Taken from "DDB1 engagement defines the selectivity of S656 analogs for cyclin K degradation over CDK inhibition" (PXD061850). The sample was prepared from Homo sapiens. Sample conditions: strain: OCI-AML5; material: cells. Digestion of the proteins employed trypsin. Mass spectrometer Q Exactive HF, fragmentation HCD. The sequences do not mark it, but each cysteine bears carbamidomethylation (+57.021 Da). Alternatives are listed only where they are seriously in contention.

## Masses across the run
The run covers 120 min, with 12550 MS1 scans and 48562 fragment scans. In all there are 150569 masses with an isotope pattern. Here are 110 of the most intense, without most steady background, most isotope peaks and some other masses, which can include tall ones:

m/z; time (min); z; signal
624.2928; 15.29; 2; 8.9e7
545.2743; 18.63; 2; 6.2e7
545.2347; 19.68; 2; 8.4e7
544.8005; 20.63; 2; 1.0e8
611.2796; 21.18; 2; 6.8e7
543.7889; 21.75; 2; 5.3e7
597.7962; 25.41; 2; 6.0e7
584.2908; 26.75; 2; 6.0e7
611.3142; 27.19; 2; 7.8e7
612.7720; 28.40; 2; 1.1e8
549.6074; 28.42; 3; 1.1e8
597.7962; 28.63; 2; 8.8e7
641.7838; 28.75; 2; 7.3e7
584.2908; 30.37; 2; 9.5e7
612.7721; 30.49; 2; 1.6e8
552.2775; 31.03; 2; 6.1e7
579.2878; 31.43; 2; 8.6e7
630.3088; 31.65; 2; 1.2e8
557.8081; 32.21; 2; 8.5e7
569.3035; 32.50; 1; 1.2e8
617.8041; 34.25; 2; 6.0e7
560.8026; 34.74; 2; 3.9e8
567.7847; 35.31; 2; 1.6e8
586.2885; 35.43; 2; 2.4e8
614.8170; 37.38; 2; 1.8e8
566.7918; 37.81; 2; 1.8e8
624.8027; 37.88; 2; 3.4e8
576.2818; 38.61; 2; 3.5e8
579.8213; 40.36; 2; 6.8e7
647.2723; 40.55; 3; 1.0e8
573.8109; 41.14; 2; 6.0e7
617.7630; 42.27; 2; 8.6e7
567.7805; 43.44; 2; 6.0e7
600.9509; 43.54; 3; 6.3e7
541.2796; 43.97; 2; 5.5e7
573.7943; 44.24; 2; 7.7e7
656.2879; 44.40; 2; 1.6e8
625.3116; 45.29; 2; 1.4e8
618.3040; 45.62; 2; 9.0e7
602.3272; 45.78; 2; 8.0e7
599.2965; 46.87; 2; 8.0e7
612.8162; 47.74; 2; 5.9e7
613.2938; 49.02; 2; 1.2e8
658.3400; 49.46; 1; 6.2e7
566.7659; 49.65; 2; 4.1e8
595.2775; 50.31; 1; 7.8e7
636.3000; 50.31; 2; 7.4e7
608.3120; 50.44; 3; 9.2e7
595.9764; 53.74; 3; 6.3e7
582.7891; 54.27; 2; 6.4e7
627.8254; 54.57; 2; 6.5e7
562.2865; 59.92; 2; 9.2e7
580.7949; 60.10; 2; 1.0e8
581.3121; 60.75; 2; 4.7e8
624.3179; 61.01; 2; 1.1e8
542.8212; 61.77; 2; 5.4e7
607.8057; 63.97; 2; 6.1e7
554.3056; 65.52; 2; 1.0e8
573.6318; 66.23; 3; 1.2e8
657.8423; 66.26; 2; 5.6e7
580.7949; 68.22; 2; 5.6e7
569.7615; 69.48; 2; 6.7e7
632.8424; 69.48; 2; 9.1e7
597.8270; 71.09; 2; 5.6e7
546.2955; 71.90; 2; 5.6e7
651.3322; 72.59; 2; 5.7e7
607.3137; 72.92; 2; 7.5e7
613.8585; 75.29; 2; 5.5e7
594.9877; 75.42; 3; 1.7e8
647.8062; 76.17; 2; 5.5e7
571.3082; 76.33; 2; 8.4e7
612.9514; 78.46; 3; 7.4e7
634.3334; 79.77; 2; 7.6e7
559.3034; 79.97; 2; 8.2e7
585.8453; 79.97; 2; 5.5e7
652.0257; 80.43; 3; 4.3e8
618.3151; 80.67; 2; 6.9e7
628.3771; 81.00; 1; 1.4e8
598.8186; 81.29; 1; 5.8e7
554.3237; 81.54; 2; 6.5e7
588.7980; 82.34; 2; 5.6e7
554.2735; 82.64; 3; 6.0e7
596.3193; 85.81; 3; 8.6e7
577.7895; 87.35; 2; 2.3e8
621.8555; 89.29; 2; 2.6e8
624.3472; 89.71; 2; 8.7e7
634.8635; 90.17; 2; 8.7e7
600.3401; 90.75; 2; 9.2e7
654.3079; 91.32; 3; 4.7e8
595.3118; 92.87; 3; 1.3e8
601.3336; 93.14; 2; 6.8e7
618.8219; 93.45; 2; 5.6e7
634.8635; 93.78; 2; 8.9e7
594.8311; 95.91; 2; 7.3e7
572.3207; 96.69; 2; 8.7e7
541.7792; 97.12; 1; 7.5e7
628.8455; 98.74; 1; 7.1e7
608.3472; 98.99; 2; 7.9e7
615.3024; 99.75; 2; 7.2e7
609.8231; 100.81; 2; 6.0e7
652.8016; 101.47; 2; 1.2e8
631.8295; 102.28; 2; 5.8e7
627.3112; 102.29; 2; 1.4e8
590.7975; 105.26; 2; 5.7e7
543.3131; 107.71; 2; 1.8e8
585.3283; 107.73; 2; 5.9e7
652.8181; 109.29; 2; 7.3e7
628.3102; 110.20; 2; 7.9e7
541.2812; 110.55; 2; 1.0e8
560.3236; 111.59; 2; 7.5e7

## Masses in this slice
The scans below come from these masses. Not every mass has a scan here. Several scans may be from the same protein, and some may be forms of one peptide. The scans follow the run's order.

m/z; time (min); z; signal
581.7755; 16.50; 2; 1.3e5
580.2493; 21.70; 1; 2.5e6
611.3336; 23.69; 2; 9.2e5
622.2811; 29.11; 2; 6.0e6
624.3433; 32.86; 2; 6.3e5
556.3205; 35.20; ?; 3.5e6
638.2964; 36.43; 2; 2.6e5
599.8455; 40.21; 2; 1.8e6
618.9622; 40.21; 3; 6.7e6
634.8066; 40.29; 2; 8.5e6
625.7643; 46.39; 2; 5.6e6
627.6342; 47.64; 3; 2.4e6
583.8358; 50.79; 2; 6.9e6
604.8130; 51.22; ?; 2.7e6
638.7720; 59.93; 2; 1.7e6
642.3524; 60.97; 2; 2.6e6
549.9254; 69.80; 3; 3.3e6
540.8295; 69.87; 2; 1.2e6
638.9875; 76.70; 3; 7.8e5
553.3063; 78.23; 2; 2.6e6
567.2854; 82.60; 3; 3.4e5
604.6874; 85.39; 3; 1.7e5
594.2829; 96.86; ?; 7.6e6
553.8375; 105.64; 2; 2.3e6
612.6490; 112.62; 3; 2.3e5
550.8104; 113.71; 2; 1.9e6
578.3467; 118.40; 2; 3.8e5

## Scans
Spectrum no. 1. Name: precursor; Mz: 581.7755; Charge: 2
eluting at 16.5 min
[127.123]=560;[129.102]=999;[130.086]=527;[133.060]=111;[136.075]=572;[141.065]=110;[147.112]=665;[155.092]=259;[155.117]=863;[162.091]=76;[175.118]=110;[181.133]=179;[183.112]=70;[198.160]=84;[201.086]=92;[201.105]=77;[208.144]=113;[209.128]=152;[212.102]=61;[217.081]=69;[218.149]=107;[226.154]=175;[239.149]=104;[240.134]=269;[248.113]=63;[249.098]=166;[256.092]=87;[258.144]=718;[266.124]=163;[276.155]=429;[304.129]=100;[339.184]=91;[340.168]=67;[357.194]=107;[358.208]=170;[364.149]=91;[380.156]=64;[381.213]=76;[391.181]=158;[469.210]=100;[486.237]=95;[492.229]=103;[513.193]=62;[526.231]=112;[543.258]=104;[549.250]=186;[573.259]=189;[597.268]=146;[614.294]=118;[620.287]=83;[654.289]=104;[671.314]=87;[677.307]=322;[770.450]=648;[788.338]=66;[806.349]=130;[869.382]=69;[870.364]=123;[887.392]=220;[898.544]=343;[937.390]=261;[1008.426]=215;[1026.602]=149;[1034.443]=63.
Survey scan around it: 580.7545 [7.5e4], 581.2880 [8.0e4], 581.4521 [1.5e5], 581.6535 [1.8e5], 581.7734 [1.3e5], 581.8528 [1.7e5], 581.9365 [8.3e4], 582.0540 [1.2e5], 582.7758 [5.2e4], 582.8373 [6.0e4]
Fragment ions: y1 +K = 147.112; y2 +E = 276.155; y3 +D = 391.181; y4 +T = 492.229; y5 +G = 549.250; y6 +A = 620.287; y7 +G = 677.307; y8 +E = 806.349; y9 +M = 937.390; y10 +A = 1008.426; b1 +[Delta:H(2)C(2)]-K = 155.117; b2 +A = 226.154; b3 +M = 357.194; b4 +E = 486.237; b5 +G = 543.258; b6 +A = 614.294; b7 +G = 671.314; b9 +TD = 887.392; y1-H2O = 129.102; y1-NH3 = 130.086; y2-H2O = 258.144; y5-H2O^2+ = 266.124; y8-H2O = 788.338; b2-H2O = 208.144; b2-NH3 = 209.128; b3-H2O = 339.184; b3-NH3 = 340.168; b4-NH3 = 469.210; b5-NH3 = 526.231; b6-NH3 = 597.268; b7-NH3 = 654.289; b9-H2O = 869.382; b9-NH3 = 870.364; a1 = 127.123; a2 = 198.160; p-NH3^2+ = 573.259; int TD = 217.081
Plausible peptides: {"[Delta:H(2)C(2)]-KAMEGAGTDEK": 0.90}

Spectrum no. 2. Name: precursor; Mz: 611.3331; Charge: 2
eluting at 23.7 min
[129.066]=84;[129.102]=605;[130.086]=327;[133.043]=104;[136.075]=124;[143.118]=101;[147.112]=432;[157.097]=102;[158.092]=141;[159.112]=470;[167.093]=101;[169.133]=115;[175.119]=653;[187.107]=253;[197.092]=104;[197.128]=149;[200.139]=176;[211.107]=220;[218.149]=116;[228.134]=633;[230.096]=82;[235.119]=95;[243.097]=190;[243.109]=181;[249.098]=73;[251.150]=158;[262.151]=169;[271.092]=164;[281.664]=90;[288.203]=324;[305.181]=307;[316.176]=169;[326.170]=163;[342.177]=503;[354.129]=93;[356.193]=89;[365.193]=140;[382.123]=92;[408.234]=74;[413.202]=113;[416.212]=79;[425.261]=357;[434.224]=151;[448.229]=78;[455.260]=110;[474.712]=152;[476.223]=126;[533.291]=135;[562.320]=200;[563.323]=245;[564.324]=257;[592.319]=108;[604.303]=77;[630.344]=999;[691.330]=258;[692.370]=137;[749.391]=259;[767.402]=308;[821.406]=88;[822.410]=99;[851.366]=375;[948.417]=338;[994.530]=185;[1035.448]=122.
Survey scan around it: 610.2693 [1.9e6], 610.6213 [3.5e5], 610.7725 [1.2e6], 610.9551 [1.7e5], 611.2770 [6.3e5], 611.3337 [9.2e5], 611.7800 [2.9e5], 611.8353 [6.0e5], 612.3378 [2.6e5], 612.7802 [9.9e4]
Fragment ions: y1 +K = 147.112; y2 +A = 218.149; y3 +S = 305.181; y4 +E = 434.224; y5 +V = 533.291; y6 +P = 630.344; y7 +H = 767.402; y9 +NI = 994.530; b2 +VQ = 228.134; b3 +N = 342.177; b4 +I = 455.260; b5 +H = 592.319; y1-H2O = 129.102; y1-NH3 = 130.086; y4-H2O = 416.212; y7-H2O = 749.391; b2-NH3 = 211.107; a2 = 200.139; a5 = 564.324; int PVE = 326.170; int QNI = 356.193; int NIH = 365.193; int PVES = 413.202
Plausible peptides: {"VQNIHPVESAK": 0.99}

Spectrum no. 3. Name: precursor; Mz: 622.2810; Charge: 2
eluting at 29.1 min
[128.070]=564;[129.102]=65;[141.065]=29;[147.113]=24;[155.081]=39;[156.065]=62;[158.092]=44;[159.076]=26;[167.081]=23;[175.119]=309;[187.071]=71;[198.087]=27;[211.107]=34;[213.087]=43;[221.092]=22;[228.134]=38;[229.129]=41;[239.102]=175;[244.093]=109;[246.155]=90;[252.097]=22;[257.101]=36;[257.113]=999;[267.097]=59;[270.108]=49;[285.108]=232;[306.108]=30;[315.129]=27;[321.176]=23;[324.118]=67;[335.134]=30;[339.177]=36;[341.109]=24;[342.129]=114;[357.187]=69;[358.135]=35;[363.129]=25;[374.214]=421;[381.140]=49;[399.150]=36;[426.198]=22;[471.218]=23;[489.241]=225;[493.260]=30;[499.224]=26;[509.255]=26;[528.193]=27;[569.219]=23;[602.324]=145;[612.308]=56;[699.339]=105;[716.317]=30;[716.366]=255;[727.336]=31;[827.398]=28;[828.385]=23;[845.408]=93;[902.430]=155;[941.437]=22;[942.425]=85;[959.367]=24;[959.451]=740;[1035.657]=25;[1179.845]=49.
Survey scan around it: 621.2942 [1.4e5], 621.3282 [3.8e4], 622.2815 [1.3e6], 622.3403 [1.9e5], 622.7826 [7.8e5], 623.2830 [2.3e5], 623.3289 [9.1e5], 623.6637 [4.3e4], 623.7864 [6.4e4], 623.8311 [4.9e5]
Fragment ions: y1 +R = 175.119; y2 +A = 246.155; y3 +Q = 374.214; y4 +D = 489.241; y5 +L = 602.324; y6 +N = 716.366; y7 +E = 845.408; y8 +G = 902.430; y9 +G = 959.451; b1 +[Delta:H(2)C(2)]-E = 156.065; b2 +E = 285.108; b3 +G = 342.129; b4 +G = 399.150; b5 +E = 528.193; y1-NH3 = 158.092; y2-NH3 = 229.129; y3-NH3 = 357.187; y6-NH3 = 699.339; y7-H2O = 827.398; y7-NH3 = 828.385; y9-H2O = 941.437; y9-NH3 = 942.425; b2-H2O = 267.097; b3-H2O = 324.118; b4-H2O = 381.140; a1 = 128.070; a2 = 257.113; int EG-CO = 159.076; int EG = 187.071; int NL = 228.134; int EN = 244.093; int DQA = 315.129; int GGEN = 358.135; int NLDQ = 471.218
Plausible peptides: {"[Delta:H(2)C(2)]-EEGGENLDQAR": 0.85}

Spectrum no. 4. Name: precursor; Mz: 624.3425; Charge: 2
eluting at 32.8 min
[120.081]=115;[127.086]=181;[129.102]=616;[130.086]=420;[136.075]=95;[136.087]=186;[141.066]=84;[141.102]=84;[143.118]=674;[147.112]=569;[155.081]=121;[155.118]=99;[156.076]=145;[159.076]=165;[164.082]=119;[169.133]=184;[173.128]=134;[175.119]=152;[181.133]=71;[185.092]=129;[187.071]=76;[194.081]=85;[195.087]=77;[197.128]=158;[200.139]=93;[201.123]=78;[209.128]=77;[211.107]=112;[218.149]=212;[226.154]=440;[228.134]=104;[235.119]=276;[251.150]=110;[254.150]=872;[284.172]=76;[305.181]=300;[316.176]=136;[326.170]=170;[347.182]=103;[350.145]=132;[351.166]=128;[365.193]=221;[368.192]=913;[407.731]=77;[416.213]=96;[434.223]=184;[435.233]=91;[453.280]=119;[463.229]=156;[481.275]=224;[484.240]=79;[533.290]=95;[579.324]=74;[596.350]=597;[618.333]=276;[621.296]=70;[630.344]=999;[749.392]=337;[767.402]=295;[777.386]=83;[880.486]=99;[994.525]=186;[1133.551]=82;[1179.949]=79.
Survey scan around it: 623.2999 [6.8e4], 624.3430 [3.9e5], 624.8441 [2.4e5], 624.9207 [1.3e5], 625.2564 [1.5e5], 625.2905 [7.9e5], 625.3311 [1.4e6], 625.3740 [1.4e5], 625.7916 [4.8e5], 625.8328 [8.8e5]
Compared with scan 2, this peptide measures about 26.02 Da heavier. Recurring here: scan 2's y1, y2, y3, y4, y5, y6, y7 and y9. Shifted by that mass: scan 2's b2 to 254.150, b3 to 368.192, b4 to 481.275, b5 to 618.333.
Fragment ions: y1 +K = 147.112; y2 +A = 218.149; y3 +S = 305.181; y4 +E = 434.223; y5 +V = 533.290; y6 +P = 630.344; y7 +H = 767.402; y8 +I = 880.486; y9 +N = 994.525; b2 +[Delta:H(2)C(2)]-VQ = 254.150; b3 +N = 368.192; b4 +I = 481.275; b5 +H = 618.333; b7^2+ +PV = 407.731; y1-H2O = 129.102; y1-NH3 = 130.086; y2-H2O = 200.139; y2-NH3 = 201.123; y4-H2O = 416.213; y7-H2O = 749.392; b3-NH3 = 351.166; a2 = 226.154; a4 = 453.280; int SA-H2O = 141.066; int SA = 159.076; int PV-CO = 169.133; int PV = 197.128; int NI = 228.134; int HP = 235.119; int IH = 251.150; int PVE = 326.170; int NIH = 365.193; int HPVE = 463.229; int PVESA = 484.240
Plausible peptides: {"[Delta:H(2)C(2)]-VQNIHPVESAK": 0.90}

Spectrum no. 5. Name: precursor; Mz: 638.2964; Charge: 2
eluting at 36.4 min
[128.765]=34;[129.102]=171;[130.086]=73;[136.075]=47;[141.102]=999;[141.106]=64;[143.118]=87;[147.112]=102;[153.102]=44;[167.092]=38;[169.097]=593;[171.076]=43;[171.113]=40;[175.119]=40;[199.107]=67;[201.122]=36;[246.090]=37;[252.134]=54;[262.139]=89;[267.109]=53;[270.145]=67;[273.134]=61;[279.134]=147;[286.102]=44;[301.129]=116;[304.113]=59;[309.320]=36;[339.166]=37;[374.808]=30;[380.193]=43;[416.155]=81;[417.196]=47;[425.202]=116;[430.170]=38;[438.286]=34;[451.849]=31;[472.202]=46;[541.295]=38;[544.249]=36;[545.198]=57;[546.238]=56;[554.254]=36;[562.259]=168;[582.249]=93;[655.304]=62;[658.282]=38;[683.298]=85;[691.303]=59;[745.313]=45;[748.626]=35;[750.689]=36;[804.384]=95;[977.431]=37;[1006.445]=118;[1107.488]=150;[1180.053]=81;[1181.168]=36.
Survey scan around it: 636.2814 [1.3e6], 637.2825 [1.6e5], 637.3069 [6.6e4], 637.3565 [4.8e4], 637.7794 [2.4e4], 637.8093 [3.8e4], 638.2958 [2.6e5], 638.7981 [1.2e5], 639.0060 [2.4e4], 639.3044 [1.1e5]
Fragment ions: y1 +K = 147.112; y2 +D = 262.139; y3 +Y = 425.202; y4 +H = 562.259; y5 +E = 691.303; y6 +L = 804.384; y8 +SD = 1006.445; y9 +T = 1107.488; y9^2+ = 554.254; b2 +[Delta:H(2)C(2)]-AA = 169.097; b3 +T = 270.145; b5 +SD = 472.202; y1-H2O = 129.102; y1-NH3 = 130.086; y4-H2O = 544.249; b3-H2O = 252.134; b4-H2O = 339.166; b8-H2O^2+ = 417.196; a2 = 141.102; int EH = 267.109; int HY-CO = 273.134; int TSD-H2O = 286.102; int HY = 301.129; int TSD = 304.113; int LEH = 380.193; int HYD = 416.155; int EHY = 430.170; int EHYD = 545.198; immonium Y = 136.075
Plausible peptides: {"[Delta:H(2)C(2)]-AATSDLEHYDK": 0.80}

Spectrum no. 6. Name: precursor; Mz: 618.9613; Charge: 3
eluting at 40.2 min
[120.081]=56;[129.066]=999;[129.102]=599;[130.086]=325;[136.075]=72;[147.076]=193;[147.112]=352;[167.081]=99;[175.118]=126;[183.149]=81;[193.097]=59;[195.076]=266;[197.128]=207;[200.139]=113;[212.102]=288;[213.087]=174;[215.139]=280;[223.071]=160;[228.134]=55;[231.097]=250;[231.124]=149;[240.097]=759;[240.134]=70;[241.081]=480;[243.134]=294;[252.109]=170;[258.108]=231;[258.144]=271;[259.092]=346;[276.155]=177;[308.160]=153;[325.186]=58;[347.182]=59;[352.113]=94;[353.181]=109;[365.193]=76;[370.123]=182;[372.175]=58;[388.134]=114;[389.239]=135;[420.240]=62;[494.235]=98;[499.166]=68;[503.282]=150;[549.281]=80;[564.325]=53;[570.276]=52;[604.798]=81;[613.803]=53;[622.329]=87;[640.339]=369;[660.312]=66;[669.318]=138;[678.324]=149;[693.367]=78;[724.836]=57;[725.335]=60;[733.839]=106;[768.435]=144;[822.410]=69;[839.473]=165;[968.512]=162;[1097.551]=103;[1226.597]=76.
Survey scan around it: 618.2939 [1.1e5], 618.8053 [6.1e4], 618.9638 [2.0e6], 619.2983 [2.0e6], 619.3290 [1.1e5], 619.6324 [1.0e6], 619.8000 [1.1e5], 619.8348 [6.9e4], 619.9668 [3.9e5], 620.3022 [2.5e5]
Fragment ions: y1 +K = 147.112; y2 +E = 276.155; y3 +L = 389.239; y4 +N = 503.282; y5 +H = 640.339; y6 +K = 768.435; y7 +A = 839.473; y7^2+ = 420.240; y8 +E = 968.512; y9 +E = 1097.551; y9^2+ = 549.281; y10 +E = 1226.597; y10^2+ = 613.803; y11^2+ +E = 678.324; b2 +EQ = 258.108; y1-H2O = 129.102; y1-NH3 = 130.086; y2-H2O = 258.144; y5-H2O = 622.329; y10-H2O^2+ = 604.798; y11-H2O^2+ = 669.318; y12-H2O^2+ = 733.839; b2-H2O = 240.097; b2-NH3 = 241.081; b3-H2O = 353.181; int AK = 200.139; int LE-CO = 215.139; int NL = 228.134; int EE-CO = 231.097; int LE = 243.134; int HN = 252.109; int EE = 259.092; int HNL = 365.193; int EEE-H2O = 370.123; int LEE = 372.175; int EEE = 388.134; int HNLE = 494.235
Plausible peptides: {"EQLEEEEEAKHNLEK": 0.99}

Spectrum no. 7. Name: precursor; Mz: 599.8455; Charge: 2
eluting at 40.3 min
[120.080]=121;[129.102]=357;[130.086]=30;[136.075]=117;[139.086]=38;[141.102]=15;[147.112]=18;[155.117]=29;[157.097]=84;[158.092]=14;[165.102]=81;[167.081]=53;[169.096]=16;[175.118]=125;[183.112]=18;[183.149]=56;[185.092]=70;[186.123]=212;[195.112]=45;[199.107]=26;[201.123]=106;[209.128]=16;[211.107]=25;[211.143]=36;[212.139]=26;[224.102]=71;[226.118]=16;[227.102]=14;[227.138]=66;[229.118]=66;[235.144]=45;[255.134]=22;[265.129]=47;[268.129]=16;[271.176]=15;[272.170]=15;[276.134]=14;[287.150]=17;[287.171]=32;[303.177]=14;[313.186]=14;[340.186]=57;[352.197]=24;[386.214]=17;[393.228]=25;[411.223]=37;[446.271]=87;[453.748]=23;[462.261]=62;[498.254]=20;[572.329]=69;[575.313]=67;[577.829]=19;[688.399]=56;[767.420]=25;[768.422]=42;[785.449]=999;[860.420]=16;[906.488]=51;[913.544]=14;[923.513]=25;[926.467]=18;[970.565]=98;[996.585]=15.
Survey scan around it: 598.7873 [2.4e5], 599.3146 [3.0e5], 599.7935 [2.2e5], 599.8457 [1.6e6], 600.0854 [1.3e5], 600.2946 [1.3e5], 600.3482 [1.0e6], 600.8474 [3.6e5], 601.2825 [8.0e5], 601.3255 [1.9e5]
Fragment ions: y1 +R = 175.118; y4 +ASI = 446.271; y5 +E = 575.313; y6 +I = 688.399; y7 +P = 785.449; y7^2+ = 393.228; y8 +K = 913.544; y9 +G = 970.565; b2 +[Delta:H(2)C(2)]-TT = 229.118; y1-NH3 = 158.092; y2-NH3 = 271.176; y7-NH3 = 768.422; b2-H2O = 211.107; b3-H2O = 268.129; a2 = 201.123; int PI-CO = 183.149; int GK = 186.123; int PI = 211.143; int TGK = 287.171; int PIE = 340.186; int PIEA = 411.223; int PIEAS = 498.254
Plausible peptides: {"[Delta:H(2)C(2)]-TTGKPIEASIR": 0.85}

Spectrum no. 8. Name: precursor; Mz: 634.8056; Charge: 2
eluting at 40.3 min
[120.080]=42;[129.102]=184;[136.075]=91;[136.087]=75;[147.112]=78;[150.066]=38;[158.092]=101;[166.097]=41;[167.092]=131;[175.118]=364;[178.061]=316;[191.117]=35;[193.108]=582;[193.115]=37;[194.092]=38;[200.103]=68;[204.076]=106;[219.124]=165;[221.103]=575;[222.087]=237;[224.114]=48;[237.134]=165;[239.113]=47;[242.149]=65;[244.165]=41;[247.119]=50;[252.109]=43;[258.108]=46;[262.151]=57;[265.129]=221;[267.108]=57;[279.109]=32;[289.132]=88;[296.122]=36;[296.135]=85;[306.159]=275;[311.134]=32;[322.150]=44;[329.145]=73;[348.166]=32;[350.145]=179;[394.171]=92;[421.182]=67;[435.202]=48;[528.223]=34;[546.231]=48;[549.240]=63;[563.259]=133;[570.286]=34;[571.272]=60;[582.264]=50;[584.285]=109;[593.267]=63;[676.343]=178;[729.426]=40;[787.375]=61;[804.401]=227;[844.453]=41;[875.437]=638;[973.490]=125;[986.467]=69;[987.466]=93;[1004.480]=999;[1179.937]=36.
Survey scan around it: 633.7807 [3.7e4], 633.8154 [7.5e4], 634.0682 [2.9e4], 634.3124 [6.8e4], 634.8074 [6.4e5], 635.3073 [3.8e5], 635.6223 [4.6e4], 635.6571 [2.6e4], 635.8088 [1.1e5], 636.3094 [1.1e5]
Fragment ions: y1 +R = 175.118; y2 +M = 306.159; y3 +E = 435.202; y4 +Q = 563.259; y5 +I = 676.343; y6 +Q = 804.401; y7 +A = 875.437; y8 +E = 1004.480; y9^2+ +H = 571.272; b2 +[Delta:H(2)C(2)]-TH = 265.129; b3 +E = 394.171; b5 +AQ = 593.267; y1-NH3 = 158.092; y2-NH3 = 289.132; y4-NH3 = 546.231; y6-NH3 = 787.375; y8-H2O = 986.467; b2-H2O = 247.119; a2 = 237.134; int AQ = 200.103; int HE-CO = 239.113; int QI = 242.149; int QE = 258.108; int HE = 267.108; int EAQ-H2O = 311.134; int EAQ = 329.145
Plausible peptides: {"[Delta:H(2)C(2)]-THEAQIQEMR": 0.90}

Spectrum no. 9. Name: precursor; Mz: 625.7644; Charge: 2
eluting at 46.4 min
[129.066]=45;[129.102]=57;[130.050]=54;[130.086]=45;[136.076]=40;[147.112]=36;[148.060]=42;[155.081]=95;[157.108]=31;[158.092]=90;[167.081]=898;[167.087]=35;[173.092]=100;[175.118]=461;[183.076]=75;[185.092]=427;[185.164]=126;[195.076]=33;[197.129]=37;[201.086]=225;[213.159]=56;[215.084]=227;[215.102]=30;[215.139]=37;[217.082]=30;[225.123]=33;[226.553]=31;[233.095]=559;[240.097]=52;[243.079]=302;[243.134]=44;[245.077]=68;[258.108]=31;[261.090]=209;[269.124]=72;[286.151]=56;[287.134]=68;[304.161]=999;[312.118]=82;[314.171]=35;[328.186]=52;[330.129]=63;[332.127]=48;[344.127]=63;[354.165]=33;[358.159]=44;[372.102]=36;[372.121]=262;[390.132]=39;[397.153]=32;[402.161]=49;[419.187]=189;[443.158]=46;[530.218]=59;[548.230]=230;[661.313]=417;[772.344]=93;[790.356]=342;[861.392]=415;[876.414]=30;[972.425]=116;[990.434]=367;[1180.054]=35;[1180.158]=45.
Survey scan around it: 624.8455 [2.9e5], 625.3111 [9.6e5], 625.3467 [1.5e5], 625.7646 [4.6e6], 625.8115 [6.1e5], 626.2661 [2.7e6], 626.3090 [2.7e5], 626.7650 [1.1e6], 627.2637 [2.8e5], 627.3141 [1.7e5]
Fragment ions: y1 +R = 175.118; y2 +E = 304.161; y3 +D = 419.187; y4 +E = 548.230; y5 +L = 661.313; y6 +E = 790.356; y7 +A = 861.392; y8 +E = 990.434; b2 +EM = 261.090; b3 +E = 390.132; y1-H2O = 157.108; y1-NH3 = 158.092; y2-H2O = 286.151; y2-NH3 = 287.134; y3-NH3 = 402.161; y4-H2O = 530.218; y6-H2O = 772.344; y8-H2O = 972.425; b2-H2O = 243.079; b3-H2O = 372.121; b4-H2O = 443.158; a2 = 233.095; int EA-CO = 173.092; int EA-H2O = 183.076; int EA = 201.086; int EL-CO = 215.139; int ED-CO = 217.082; int EL-H2O = 225.123; int EL = 243.134; int ED = 245.077; int EAE-H2O = 312.118; int AEL = 314.171; int EAE = 330.129; int MEA = 332.127; int LED = 358.159
Plausible peptides: {"EMEAELEDER": 0.99}

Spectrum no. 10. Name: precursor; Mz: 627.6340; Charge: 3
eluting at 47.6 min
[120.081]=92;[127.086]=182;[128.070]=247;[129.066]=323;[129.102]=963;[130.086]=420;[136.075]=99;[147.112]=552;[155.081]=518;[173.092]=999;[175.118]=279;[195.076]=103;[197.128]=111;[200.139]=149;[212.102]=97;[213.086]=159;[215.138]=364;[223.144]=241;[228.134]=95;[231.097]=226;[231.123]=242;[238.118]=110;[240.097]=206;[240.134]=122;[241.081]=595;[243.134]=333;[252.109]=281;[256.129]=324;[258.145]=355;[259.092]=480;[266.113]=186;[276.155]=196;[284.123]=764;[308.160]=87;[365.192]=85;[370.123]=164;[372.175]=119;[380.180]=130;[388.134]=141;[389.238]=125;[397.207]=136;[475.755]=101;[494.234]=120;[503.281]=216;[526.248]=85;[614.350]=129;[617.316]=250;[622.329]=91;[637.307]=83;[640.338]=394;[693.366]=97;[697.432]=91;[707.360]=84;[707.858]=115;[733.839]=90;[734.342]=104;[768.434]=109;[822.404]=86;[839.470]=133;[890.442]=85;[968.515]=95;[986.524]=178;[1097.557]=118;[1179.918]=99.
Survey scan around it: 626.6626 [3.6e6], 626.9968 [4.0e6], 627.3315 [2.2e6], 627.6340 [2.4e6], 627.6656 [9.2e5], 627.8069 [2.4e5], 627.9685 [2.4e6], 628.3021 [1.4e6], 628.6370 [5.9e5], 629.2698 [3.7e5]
Relative to scan 6, this peptide measures about 26.02 Da heavier. The peaks in common include scan 6's y2, y3, y4, y5, y6, y7, y8 and y9. Moved by the same mass: that scan's b2 to 284.123.
Fragment ions: y1 +K = 147.112; y2 +E = 276.155; y3 +L = 389.238; y4 +N = 503.281; y5 +H = 640.338; y6 +K = 768.434; y7 +A = 839.470; y8 +E = 968.515; y9 +E = 1097.557; b2 +[Delta:H(2)C(2)]-EQ = 284.123; b3 +L = 397.207; b4 +E = 526.248; y1-H2O = 129.102; y1-NH3 = 130.086; y2-H2O = 258.145; y5-H2O = 622.329; y8-H2O^2+ = 475.755; y12-H2O^2+ = 733.839; b2-H2O = 266.113; b3-NH3 = 380.180; a1 = 128.070; a2 = 256.129; int HNL = 365.192; int EEE-H2O = 370.123; int LEE = 372.175; int EEE = 388.134; int HNLE = 494.234; y12-H2O^2+ M+1 = 734.342
Plausible peptides: {"[Delta:H(2)C(2)]-EQLEEEEEAKHNLEK": 0.85}

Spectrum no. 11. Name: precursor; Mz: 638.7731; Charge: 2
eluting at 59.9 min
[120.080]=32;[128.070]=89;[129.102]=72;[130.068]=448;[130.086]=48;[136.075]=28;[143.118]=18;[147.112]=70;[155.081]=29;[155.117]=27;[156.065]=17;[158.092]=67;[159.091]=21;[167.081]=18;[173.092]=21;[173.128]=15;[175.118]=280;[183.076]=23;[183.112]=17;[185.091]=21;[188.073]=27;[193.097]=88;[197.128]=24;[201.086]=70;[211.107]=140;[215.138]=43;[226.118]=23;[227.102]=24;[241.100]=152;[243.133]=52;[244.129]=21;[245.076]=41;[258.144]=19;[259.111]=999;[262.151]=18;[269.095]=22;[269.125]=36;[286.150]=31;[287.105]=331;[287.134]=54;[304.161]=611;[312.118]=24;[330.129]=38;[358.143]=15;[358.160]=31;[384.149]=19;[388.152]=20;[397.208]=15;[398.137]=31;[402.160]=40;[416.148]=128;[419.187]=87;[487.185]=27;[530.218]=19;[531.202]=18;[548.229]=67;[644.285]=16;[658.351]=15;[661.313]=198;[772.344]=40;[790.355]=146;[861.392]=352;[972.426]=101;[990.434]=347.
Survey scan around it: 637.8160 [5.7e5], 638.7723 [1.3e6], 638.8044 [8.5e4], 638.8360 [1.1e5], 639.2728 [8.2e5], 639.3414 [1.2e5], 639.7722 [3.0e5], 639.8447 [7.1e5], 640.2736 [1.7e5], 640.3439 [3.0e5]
Against scan 9, this peptide measures about 26.02 Da heavier. Recurring here: that scan's y1, y2, y3, y4, y5, y6, y7 and y8. Shifted by that mass: that scan's b2 to 287.105, b3 to 416.148.
Fragment ions: y1 +R = 175.118; y2 +E = 304.161; y3 +D = 419.187; y4 +E = 548.229; y5 +L = 661.313; y6 +E = 790.355; y7 +A = 861.392; y8 +E = 990.434; b1 +[Delta:H(2)C(2)]-E = 156.065; b2 +M = 287.105; b3 +E = 416.148; b4 +A = 487.185; y1-NH3 = 158.092; y2-H2O = 286.150; y2-NH3 = 287.134; y3-NH3 = 402.160; y4-H2O = 530.218; y4-NH3 = 531.202; y5-NH3 = 644.285; y6-H2O = 772.344; y8-H2O = 972.426; b2-H2O = 269.095; b3-H2O = 398.137; a1 = 128.070; a2 = 259.111; a3 = 388.152; int EA-CO = 173.092; int EA-H2O = 183.076; int EA = 201.086; int EL-CO = 215.138; int EL = 243.133; int ED = 245.076; int EAE-H2O = 312.118; int EAE = 330.129; int LED = 358.160
Plausible peptides: {"[Delta:H(2)C(2)]-EMEAELEDER": 0.90}

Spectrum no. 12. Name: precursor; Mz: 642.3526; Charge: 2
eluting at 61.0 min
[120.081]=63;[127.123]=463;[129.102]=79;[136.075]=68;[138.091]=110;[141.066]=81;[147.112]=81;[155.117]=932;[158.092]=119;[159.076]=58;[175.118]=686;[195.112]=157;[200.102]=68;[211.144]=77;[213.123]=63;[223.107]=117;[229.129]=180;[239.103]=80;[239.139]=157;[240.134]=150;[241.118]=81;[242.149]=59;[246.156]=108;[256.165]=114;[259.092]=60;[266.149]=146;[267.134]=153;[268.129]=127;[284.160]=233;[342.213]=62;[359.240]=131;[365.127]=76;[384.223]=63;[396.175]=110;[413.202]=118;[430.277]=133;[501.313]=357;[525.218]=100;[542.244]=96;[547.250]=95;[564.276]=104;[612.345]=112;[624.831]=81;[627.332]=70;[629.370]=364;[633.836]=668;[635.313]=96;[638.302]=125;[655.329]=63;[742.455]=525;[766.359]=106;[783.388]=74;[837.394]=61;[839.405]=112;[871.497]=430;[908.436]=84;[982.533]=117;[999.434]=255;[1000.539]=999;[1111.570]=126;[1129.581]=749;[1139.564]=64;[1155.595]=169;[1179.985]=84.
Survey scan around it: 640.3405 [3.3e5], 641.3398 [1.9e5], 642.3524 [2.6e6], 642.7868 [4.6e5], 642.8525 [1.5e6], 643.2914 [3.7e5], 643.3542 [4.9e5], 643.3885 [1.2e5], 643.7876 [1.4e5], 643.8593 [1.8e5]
Fragment ions: y1 +R = 175.118; y2 +A = 246.156; y3 +L = 359.240; y4 +A = 430.277; y5 +A = 501.313; y6 +Q = 629.370; y7 +L = 742.455; y8 +E = 871.497; y9 +E = 1000.539; y10 +E = 1129.581; b1 +[Delta:H(2)C(2)]-K = 155.117; b2 +E = 284.160; b3 +E = 413.202; b4 +E = 542.244; b5 +L = 655.329; b6 +Q = 783.388; y1-NH3 = 158.092; y2-NH3 = 229.129; y3-NH3 = 342.213; y6-NH3 = 612.345; y9-H2O = 982.533; y10-H2O = 1111.570; b2-H2O = 266.149; b2-NH3 = 267.134; b3-NH3 = 396.175; b4-NH3 = 525.218; b5-NH3 = 638.302; b6-NH3 = 766.359; b7-NH3 = 837.394; b8-NH3 = 908.436; a1 = 127.123; a2 = 256.165; a5 = 627.332; p-NH3^2+ = 633.836; int QA = 200.102; int LQ = 242.149; int EE = 259.092; int LQAA = 384.223
Plausible peptides: {"[Delta:H(2)C(2)]-KEEELQAALAR": 0.90}

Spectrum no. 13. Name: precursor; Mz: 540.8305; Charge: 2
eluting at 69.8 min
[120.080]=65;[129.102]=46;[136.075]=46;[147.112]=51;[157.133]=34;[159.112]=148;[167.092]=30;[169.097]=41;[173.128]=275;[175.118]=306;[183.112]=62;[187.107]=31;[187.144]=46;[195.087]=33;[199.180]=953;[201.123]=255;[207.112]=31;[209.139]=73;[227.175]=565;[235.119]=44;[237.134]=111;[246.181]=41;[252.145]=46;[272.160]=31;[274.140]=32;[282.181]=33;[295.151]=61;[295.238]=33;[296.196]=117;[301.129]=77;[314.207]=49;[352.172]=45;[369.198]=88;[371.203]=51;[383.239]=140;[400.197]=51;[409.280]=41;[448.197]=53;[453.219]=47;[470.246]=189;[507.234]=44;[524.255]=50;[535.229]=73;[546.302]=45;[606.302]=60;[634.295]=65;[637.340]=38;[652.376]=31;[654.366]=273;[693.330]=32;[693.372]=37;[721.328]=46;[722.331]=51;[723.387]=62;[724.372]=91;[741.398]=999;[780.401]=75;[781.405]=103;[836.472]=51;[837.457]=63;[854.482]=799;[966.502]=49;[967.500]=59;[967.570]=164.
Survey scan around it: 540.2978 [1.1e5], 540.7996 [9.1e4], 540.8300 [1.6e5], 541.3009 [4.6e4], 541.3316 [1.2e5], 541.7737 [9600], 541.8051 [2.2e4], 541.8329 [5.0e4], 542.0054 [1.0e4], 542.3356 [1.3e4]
Fragment ions: y1 +R = 175.118; y3 +GH = 369.198; y4 +T = 470.246; y6 +LA = 654.366; y7 +S = 741.398; y7^2+ = 371.203; y8 +I = 854.482; y9 +L = 967.570; b2 +IL = 227.175; y2-NH3 = 295.151; y3-NH3 = 352.172; y4-NH3 = 453.219; y5-NH3 = 524.255; y6-NH3 = 637.340; y7-H2O = 723.387; y7-NH3 = 724.372; y8-H2O = 836.472; y8-NH3 = 837.457; b4-H2O = 409.280; a2 = 199.180; int GH-CO = 167.092; int IS-CO = 173.128; int IS-H2O = 183.112; int GH = 195.087; int IS = 201.123; int SLA = 272.160; int LIS-H2O = 296.196; int LIS = 314.207
Plausible peptides: {"ILISLATGHR": 0.99}

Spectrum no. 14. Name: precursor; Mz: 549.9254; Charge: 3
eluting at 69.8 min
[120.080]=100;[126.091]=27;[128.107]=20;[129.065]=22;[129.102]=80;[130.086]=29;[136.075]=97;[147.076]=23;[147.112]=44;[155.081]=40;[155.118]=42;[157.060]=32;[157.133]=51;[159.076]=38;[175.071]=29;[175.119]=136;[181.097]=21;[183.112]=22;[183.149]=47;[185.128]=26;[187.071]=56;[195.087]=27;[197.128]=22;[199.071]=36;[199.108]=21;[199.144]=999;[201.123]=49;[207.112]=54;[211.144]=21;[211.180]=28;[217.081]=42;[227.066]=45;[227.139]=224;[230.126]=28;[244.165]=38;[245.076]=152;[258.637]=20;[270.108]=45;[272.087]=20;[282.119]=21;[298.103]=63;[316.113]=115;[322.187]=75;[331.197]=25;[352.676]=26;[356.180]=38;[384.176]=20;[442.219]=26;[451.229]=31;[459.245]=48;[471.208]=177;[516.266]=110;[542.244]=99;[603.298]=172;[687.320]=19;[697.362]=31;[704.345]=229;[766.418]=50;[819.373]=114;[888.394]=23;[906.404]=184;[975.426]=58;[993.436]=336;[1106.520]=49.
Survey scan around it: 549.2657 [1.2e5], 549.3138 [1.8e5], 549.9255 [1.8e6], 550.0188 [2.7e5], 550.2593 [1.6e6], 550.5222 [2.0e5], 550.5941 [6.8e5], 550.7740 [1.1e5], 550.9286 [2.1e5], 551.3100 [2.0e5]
Fragment ions: y1 +R = 175.119; y2 +F = 322.187; y3 +H = 459.245; y3^2+ = 230.126; y4 +G = 516.266; y4^2+ = 258.637; y5 +S = 603.298; y6 +T = 704.345; y6^2+ = 352.676; y7 +D = 819.373; y8 +S = 906.404; y9 +S = 993.436; y10 +L = 1106.520; b2 +[Delta:H(2)C(2)]-SL = 227.139; b3 +E = 356.180; b4 +D = 471.208; b5 +A = 542.244; y3-NH3 = 442.219; y6-NH3 = 687.320; y8-H2O = 888.394; y9-H2O = 975.426; a2 = 199.144; int SS-CO = 147.076; int SS-H2O = 157.060; int AL-CO = 157.133; int DA-CO = 159.076; int SS = 175.071; int LS-H2O = 183.112; int AL = 185.128; int DA = 187.071; int GH = 195.087; int DT-H2O = 199.071; int LS = 201.123; int DT = 217.081; int ED-H2O = 227.066; int ED = 245.076; int SGH = 282.119; int EDA-H2O = 298.103; int EDA = 316.113; immonium F = 120.080
Plausible peptides: {"[Delta:H(2)C(2)]-SLEDALSSDTSGHFR": 0.85}

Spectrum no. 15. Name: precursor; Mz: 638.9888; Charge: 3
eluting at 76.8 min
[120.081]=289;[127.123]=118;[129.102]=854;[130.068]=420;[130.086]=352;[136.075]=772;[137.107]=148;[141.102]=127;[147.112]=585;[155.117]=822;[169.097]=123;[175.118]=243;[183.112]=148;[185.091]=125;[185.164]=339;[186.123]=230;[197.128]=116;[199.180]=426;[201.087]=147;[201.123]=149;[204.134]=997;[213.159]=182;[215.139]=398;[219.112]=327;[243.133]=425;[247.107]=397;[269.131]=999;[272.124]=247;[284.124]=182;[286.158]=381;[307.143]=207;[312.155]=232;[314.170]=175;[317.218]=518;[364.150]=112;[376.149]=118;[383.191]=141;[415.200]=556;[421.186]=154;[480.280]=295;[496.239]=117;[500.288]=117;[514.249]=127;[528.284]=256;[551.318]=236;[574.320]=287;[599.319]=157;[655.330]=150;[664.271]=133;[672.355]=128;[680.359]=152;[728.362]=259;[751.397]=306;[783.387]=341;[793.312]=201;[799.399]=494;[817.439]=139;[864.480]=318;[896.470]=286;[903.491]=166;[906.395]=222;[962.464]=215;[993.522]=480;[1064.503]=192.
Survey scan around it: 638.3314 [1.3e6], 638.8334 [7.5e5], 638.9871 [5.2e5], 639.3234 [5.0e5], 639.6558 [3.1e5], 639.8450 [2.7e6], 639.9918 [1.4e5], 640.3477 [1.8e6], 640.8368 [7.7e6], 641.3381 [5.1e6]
Fragment ions: y1 +K = 147.112; y2 +C = 307.143; y3 +N = 421.186; y5 +DQ = 664.271; y6 +E = 793.312; y7 +L = 906.395; b1 +[Delta:H(2)C(2)]-K = 155.117; b5 = 655.330; b6 +Q = 783.387; b7 +I = 896.470; y1-H2O = 129.102; y1-NH3 = 130.086; b6-H2O^2+ = 383.191; a1 = 127.123
Plausible peptides: {"[Delta:H(2)C(2)]-KLEEEQIILEDQNCK": 0.85}

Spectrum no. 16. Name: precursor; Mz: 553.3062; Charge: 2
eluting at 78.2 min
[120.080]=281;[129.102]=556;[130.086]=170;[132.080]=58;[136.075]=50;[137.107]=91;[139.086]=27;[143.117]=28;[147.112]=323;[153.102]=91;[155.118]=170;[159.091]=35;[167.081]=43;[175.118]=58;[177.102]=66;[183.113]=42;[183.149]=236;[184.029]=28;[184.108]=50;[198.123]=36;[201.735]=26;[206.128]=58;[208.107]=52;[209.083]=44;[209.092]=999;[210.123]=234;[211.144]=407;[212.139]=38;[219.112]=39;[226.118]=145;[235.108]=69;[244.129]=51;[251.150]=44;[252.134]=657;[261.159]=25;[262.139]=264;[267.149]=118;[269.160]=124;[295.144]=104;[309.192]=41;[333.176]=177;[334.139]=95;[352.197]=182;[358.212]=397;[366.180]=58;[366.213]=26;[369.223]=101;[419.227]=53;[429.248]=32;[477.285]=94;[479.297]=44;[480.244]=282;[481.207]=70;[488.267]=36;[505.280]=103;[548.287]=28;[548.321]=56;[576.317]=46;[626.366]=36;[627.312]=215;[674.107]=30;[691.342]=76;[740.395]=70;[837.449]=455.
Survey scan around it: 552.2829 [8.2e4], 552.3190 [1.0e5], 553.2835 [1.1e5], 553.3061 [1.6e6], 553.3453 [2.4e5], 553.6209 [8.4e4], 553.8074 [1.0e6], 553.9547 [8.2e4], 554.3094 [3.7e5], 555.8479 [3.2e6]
Fragment ions: y1 +K = 147.112; y2 +D = 262.139; y3 +A = 333.176; y4 +F = 480.244; y5 +F = 627.312; y6 +L = 740.395; y7 +P = 837.449; y7^2+ = 419.227; b2 +[Delta:H(2)C(2)]-NK = 269.160; b3 +P = 366.213; b4 +L = 479.297; b5 +F = 626.366; y1-H2O = 129.102; y1-NH3 = 130.086; y2-H2O = 244.129; b2-H2O = 251.150; b2-NH3 = 252.134; int FAD = 334.139; int PLF = 358.212; int FFA = 366.180; int FFAD = 481.207; int PLFF = 505.280; int PLFFA = 576.317; int PLFFAD = 691.342; immonium F = 120.080
Plausible peptides: {"[Delta:H(2)C(2)]-NKPLFFADK": 0.85}

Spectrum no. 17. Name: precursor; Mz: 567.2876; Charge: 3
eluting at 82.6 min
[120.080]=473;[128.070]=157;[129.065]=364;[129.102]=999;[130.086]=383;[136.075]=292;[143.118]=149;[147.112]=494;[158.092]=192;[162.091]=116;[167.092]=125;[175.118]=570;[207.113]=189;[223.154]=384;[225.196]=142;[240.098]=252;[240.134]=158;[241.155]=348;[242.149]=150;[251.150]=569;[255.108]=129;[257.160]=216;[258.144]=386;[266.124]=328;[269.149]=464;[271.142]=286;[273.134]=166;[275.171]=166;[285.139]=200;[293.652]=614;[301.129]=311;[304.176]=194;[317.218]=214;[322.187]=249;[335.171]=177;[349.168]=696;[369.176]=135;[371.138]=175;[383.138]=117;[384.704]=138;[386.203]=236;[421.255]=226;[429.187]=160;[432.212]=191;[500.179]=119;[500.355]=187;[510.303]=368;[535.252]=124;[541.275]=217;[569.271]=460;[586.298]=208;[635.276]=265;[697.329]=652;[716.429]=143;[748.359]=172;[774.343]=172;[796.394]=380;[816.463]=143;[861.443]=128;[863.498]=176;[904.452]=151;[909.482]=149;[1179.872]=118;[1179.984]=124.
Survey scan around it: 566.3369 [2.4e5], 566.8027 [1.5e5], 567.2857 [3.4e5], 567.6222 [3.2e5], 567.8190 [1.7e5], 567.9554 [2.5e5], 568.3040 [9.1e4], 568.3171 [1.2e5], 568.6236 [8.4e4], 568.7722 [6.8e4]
Fragment ions: y1 +K = 147.112; y2 +Q = 275.171; y4 +ME = 535.252; y7 +IQQ = 904.452; b2 +[Delta:H(2)C(2)]-LE = 269.149; b3 +Y = 432.212; b4 +H = 569.271; b4^2+ = 285.139; b5 +Q = 697.329; b5^2+ = 349.168; b6 +V = 796.394; b7 +I = 909.482; y1-H2O = 129.102; y1-NH3 = 130.086; y2-H2O = 257.160; y2-NH3 = 258.144; y3-H2O = 386.203; y6-NH3 = 774.343; a2 = 241.155; a4 = 541.275; int YHQ = 429.187; immonium Y = 136.075
Plausible peptides: {"[Delta:H(2)C(2)]-LEYHQVIQQMEQK": 0.90}

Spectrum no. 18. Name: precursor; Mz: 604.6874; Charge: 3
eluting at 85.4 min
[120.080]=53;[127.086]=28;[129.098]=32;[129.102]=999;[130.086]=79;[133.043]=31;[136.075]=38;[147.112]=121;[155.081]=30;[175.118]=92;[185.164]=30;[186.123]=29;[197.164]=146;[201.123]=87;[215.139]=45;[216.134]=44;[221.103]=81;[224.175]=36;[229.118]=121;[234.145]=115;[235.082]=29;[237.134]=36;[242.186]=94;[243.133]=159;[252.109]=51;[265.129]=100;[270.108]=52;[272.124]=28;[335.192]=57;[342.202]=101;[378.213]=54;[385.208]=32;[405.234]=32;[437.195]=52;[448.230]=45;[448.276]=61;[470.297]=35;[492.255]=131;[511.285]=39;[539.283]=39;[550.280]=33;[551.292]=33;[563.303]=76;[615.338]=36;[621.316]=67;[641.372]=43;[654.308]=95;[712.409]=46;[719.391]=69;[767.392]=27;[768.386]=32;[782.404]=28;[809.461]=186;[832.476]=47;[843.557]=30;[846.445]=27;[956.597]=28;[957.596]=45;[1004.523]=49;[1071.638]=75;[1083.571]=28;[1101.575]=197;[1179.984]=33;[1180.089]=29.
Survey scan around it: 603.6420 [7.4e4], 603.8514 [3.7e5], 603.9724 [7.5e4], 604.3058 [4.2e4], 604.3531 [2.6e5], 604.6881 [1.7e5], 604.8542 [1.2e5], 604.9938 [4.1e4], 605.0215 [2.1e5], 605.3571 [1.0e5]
Fragment ions: y1 +K = 147.112; y2 +S = 234.145; y3 +T = 335.192; y4 +L = 448.276; y5 +D = 563.303; y7 +GV = 719.391; y8 +L = 832.476; y10 +GD = 1004.523; y11 +P = 1101.575; y11^2+ = 551.292; y12^2+ +K = 615.338; b2 +KI = 242.186; b4 +EV = 470.297; y1-H2O = 129.102; y1-NH3 = 130.086; y2-H2O = 216.134; y11-H2O = 1083.571; y14-H2O^2+ = 712.409; b2-H2O = 224.175; int PGD = 270.108; int GVD = 272.124; int IEV = 342.202; int DLGV = 385.208; int PGDLGV = 539.283
Plausible peptides: {"KIEVIKPGDLGVDLTSK": 0.99}

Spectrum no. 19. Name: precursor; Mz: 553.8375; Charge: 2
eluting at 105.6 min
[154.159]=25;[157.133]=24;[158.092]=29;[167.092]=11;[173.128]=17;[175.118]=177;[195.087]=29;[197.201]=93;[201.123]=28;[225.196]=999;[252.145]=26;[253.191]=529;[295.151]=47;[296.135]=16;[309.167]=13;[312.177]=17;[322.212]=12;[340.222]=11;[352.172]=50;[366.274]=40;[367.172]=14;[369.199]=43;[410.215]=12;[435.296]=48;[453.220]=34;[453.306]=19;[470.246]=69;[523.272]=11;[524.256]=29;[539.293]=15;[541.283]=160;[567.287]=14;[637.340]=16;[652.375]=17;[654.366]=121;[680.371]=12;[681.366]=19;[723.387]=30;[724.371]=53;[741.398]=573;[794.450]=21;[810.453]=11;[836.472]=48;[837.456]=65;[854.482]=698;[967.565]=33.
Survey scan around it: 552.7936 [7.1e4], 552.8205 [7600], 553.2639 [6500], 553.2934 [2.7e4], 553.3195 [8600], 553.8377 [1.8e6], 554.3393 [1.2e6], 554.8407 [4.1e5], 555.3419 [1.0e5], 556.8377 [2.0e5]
Against scan 13, the neutral mass is about 26.01 Da heavier. Recurring here: that scan's y1, y3, y4, y6, y7, y8 and y9. Moved by the same mass: scan 13's b2 to 253.191.
Fragment ions: y1 +R = 175.118; y2 +H = 312.177; y3 +G = 369.199; y4 +T = 470.246; y5 +A = 541.283; y6 +L = 654.366; y7 +S = 741.398; y8 +I = 854.482; y9 +L = 967.565; b2 +[Delta:H(2)C(2)]-IL = 253.191; b3 +I = 366.274; b4 +S = 453.306; y1-NH3 = 158.092; y2-NH3 = 295.151; y3-NH3 = 352.172; y4-NH3 = 453.220; y5-H2O = 523.272; y5-NH3 = 524.256; y6-NH3 = 637.340; y7-H2O = 723.387; y7-NH3 = 724.371; y8-H2O = 836.472; y8-NH3 = 837.456; b4-H2O = 435.296; a2 = 225.196; int GH-CO = 167.092; int IS-CO = 173.128; int GH = 195.087; int IS = 201.123; int TGH = 296.135; int ATGH = 367.172
Plausible peptides: {"[Delta:H(2)C(2)]-ILISLATGHR": 0.90}

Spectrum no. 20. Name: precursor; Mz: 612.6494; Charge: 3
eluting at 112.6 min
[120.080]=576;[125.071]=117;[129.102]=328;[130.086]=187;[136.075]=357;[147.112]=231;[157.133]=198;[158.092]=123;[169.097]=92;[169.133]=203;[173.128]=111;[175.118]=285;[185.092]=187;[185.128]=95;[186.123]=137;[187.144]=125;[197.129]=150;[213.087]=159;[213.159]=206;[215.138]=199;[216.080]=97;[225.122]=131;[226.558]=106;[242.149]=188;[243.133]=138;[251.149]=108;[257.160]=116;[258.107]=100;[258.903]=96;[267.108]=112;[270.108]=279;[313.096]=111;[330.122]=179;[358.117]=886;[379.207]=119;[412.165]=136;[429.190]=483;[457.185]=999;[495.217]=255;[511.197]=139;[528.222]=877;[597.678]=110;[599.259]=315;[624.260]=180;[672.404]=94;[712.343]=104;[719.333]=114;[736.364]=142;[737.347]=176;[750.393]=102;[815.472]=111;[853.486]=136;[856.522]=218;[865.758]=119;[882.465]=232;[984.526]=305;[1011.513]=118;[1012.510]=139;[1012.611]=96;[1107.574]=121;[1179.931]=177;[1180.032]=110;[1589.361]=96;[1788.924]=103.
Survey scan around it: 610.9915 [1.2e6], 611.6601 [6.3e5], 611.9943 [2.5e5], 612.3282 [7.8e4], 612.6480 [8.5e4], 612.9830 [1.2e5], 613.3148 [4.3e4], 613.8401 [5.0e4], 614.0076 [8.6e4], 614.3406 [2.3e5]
Fragment ions: y1 +K = 147.112; y7 = 882.465; y8 +E = 1011.513; b3 +[Delta:H(2)C(2)]-CGN = 358.117; b4 +V = 457.185; b5 +A = 528.222; b6 +A = 599.259; b7 +I = 712.343; y1-H2O = 129.102; y1-NH3 = 130.086; y2-H2O = 257.160; y9-NH3 = 1107.574; b5-NH3 = 511.197; a2 = 216.080; a3 = 330.122; a4 = 429.190; int VAA = 242.149; int HLQ = 379.207; int LDEH = 495.217; y8 M+1 = 1012.510
Plausible peptides: {"[Delta:H(2)C(2)]-CGNVAAILELDEHLQK": 0.90}

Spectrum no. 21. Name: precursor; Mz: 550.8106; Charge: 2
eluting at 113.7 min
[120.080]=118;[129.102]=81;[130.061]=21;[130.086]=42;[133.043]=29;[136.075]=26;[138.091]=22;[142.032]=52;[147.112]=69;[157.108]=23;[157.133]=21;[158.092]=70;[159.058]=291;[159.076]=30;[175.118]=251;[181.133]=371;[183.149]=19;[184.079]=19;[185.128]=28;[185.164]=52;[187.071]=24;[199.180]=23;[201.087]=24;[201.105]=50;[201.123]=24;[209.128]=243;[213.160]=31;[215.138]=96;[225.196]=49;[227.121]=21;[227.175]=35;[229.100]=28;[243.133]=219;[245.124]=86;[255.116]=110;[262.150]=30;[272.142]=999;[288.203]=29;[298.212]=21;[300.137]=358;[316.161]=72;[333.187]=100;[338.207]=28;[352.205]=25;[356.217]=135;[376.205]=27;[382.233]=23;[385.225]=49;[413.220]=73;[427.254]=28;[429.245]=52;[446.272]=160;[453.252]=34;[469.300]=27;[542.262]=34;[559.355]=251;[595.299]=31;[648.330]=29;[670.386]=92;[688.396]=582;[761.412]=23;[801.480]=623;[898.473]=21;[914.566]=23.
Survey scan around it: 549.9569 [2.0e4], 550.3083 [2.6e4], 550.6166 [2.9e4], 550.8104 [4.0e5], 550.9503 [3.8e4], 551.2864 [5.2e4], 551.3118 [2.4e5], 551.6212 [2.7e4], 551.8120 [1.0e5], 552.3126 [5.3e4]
Fragment ions: y1 +R = 175.118; y2 +S = 262.150; y3 +A = 333.187; y4 +L = 446.272; y5 +I = 559.355; y6 +E = 688.396; y7 +I = 801.480; y8 +L = 914.566; b2 +[Delta:H(2)C(2)]-CL = 300.137; b3 +I = 413.220; b4 +E = 542.262; y1-H2O = 157.108; y1-NH3 = 158.092; y2-NH3 = 245.124; y3-NH3 = 316.161; y4-NH3 = 429.245; y6-H2O = 670.386; a1 = 159.058; a2 = 272.142; a3 = 385.225; int LA-CO = 157.133; int AS = 159.076; int LA = 185.128; int LI-CO = 199.180; int IE-CO = 215.138; int LI = 227.175; int IE = 243.133; int ILA = 298.212; int LIE-H2O = 338.207; int LIE = 356.217; int EILA = 427.254; int LIEI = 469.300; immonium C(cam) = 133.043
Plausible peptides: {"[Delta:H(2)C(2)]-CLIEILASR": 0.90}

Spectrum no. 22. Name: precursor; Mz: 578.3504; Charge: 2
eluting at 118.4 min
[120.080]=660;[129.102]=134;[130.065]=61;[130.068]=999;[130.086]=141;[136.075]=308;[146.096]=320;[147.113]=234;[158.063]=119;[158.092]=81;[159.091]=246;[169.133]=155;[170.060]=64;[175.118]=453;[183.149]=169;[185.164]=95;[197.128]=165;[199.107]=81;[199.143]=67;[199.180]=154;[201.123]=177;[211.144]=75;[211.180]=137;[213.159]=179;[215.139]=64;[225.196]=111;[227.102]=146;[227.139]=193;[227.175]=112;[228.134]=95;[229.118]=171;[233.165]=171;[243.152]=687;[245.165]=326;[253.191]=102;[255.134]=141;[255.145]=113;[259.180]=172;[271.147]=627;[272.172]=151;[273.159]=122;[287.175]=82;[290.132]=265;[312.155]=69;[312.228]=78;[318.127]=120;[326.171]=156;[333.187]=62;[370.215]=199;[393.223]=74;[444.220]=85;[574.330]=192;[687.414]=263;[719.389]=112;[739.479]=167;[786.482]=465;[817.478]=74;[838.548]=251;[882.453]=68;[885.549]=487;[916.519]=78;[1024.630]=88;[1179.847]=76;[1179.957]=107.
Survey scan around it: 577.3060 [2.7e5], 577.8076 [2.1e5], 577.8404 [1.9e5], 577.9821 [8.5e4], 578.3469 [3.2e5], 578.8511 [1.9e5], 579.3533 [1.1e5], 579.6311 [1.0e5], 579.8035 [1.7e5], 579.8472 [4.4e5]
Fragment ions: y1 +R = 175.118; y3 +GT = 333.187; y5 +LQ = 574.330; y6 +L = 687.414; y7 +V = 786.482; y8 +V = 885.549; b1 +[Delta:H(2)C(2)]-M = 158.063; b2 +L = 271.147; b3 +V = 370.215; y1-NH3 = 158.092; y4-NH3 = 444.220; a1 = 130.068; a2 = 243.152; int LVV = 312.228
Plausible peptides: {"[Delta:H(2)C(2)]-MLVVLLQGTR": 0.85}

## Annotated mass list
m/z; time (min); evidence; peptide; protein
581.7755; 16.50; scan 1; [Delta:H(2)C(2)]-KAMEGAGTDEK; ANXA6
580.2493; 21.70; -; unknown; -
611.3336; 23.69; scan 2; VQNIHPVESAK; NUCB2
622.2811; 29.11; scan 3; [Delta:H(2)C(2)]-EEGGENLDQAR; ANXA6
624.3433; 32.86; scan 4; [Delta:H(2)C(2)]-VQNIHPVESAK; NUCB2
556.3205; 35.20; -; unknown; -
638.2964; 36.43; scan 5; [Delta:H(2)C(2)]-AATSDLEHYDK (uncertain); NUCB2, if the peptide is right
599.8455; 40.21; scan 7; [Delta:H(2)C(2)]-TTGKPIEASIR; ANXA6
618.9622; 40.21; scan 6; EQLEEEEEAKHNLEK; MYH9
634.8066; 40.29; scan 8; [Delta:H(2)C(2)]-THEAQIQEMR; MYH9
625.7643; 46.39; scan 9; EMEAELEDER; MYH9
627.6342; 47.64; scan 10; [Delta:H(2)C(2)]-EQLEEEEEAKHNLEK; MYH9
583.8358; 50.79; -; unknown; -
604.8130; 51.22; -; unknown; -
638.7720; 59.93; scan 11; [Delta:H(2)C(2)]-EMEAELEDER; MYH9
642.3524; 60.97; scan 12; [Delta:H(2)C(2)]-KEEELQAALAR; MYH9 (or a close relative)
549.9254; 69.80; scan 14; [Delta:H(2)C(2)]-SLEDALSSDTSGHFR; ANXA6
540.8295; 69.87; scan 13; ILISLATGHR; ANXA6
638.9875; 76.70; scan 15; [Delta:H(2)C(2)]-KLEEEQIILEDQNCK; MYH9
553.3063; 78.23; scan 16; [Delta:H(2)C(2)]-NKPLFFADK; ANXA6
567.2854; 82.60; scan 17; [Delta:H(2)C(2)]-LEYHQVIQQMEQK; NUCB2
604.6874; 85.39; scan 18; KIEVIKPGDLGVDLTSK; ETFB
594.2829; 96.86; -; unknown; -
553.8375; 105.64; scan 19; [Delta:H(2)C(2)]-ILISLATGHR; ANXA6
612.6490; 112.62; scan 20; [Delta:H(2)C(2)]-CGNVAAILELDEHLQK; PPP4C
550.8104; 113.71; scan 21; [Delta:H(2)C(2)]-CLIEILASR; ANXA6 (or a close relative)
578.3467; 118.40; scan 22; [Delta:H(2)C(2)]-MLVVLLQGTR; ANXA6

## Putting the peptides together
- Scans 1, 3, 7, 13, 14, 16, 19, 21 and 22: 8 peptides of Annexin A6 (ANXA6, P08133). These scans cover residues 114-122, 157-166, 221-231, 446-456, 484-498, 500-520 and 599-607 of its 673 residues. 1 of the peptides could also come from a close relative.
- Scans 2, 4 and 17: 2 peptides of Nucleobindin-2 (NUCB2, P80303). These scans cover residues 34-44 and 387-399 of its 420 residues. Scan 5 may belong here too.
- Scans 6, 8, 9, 10, 11, 12 and 15: 5 peptides of Myosin-9 (MYH9, P35579). These scans cover residues 975-989, 1081-1091, 1182-1191, 1343-1357 and 1593-1602 of its 1960 residues. 1 of the peptides could also come from a close relative.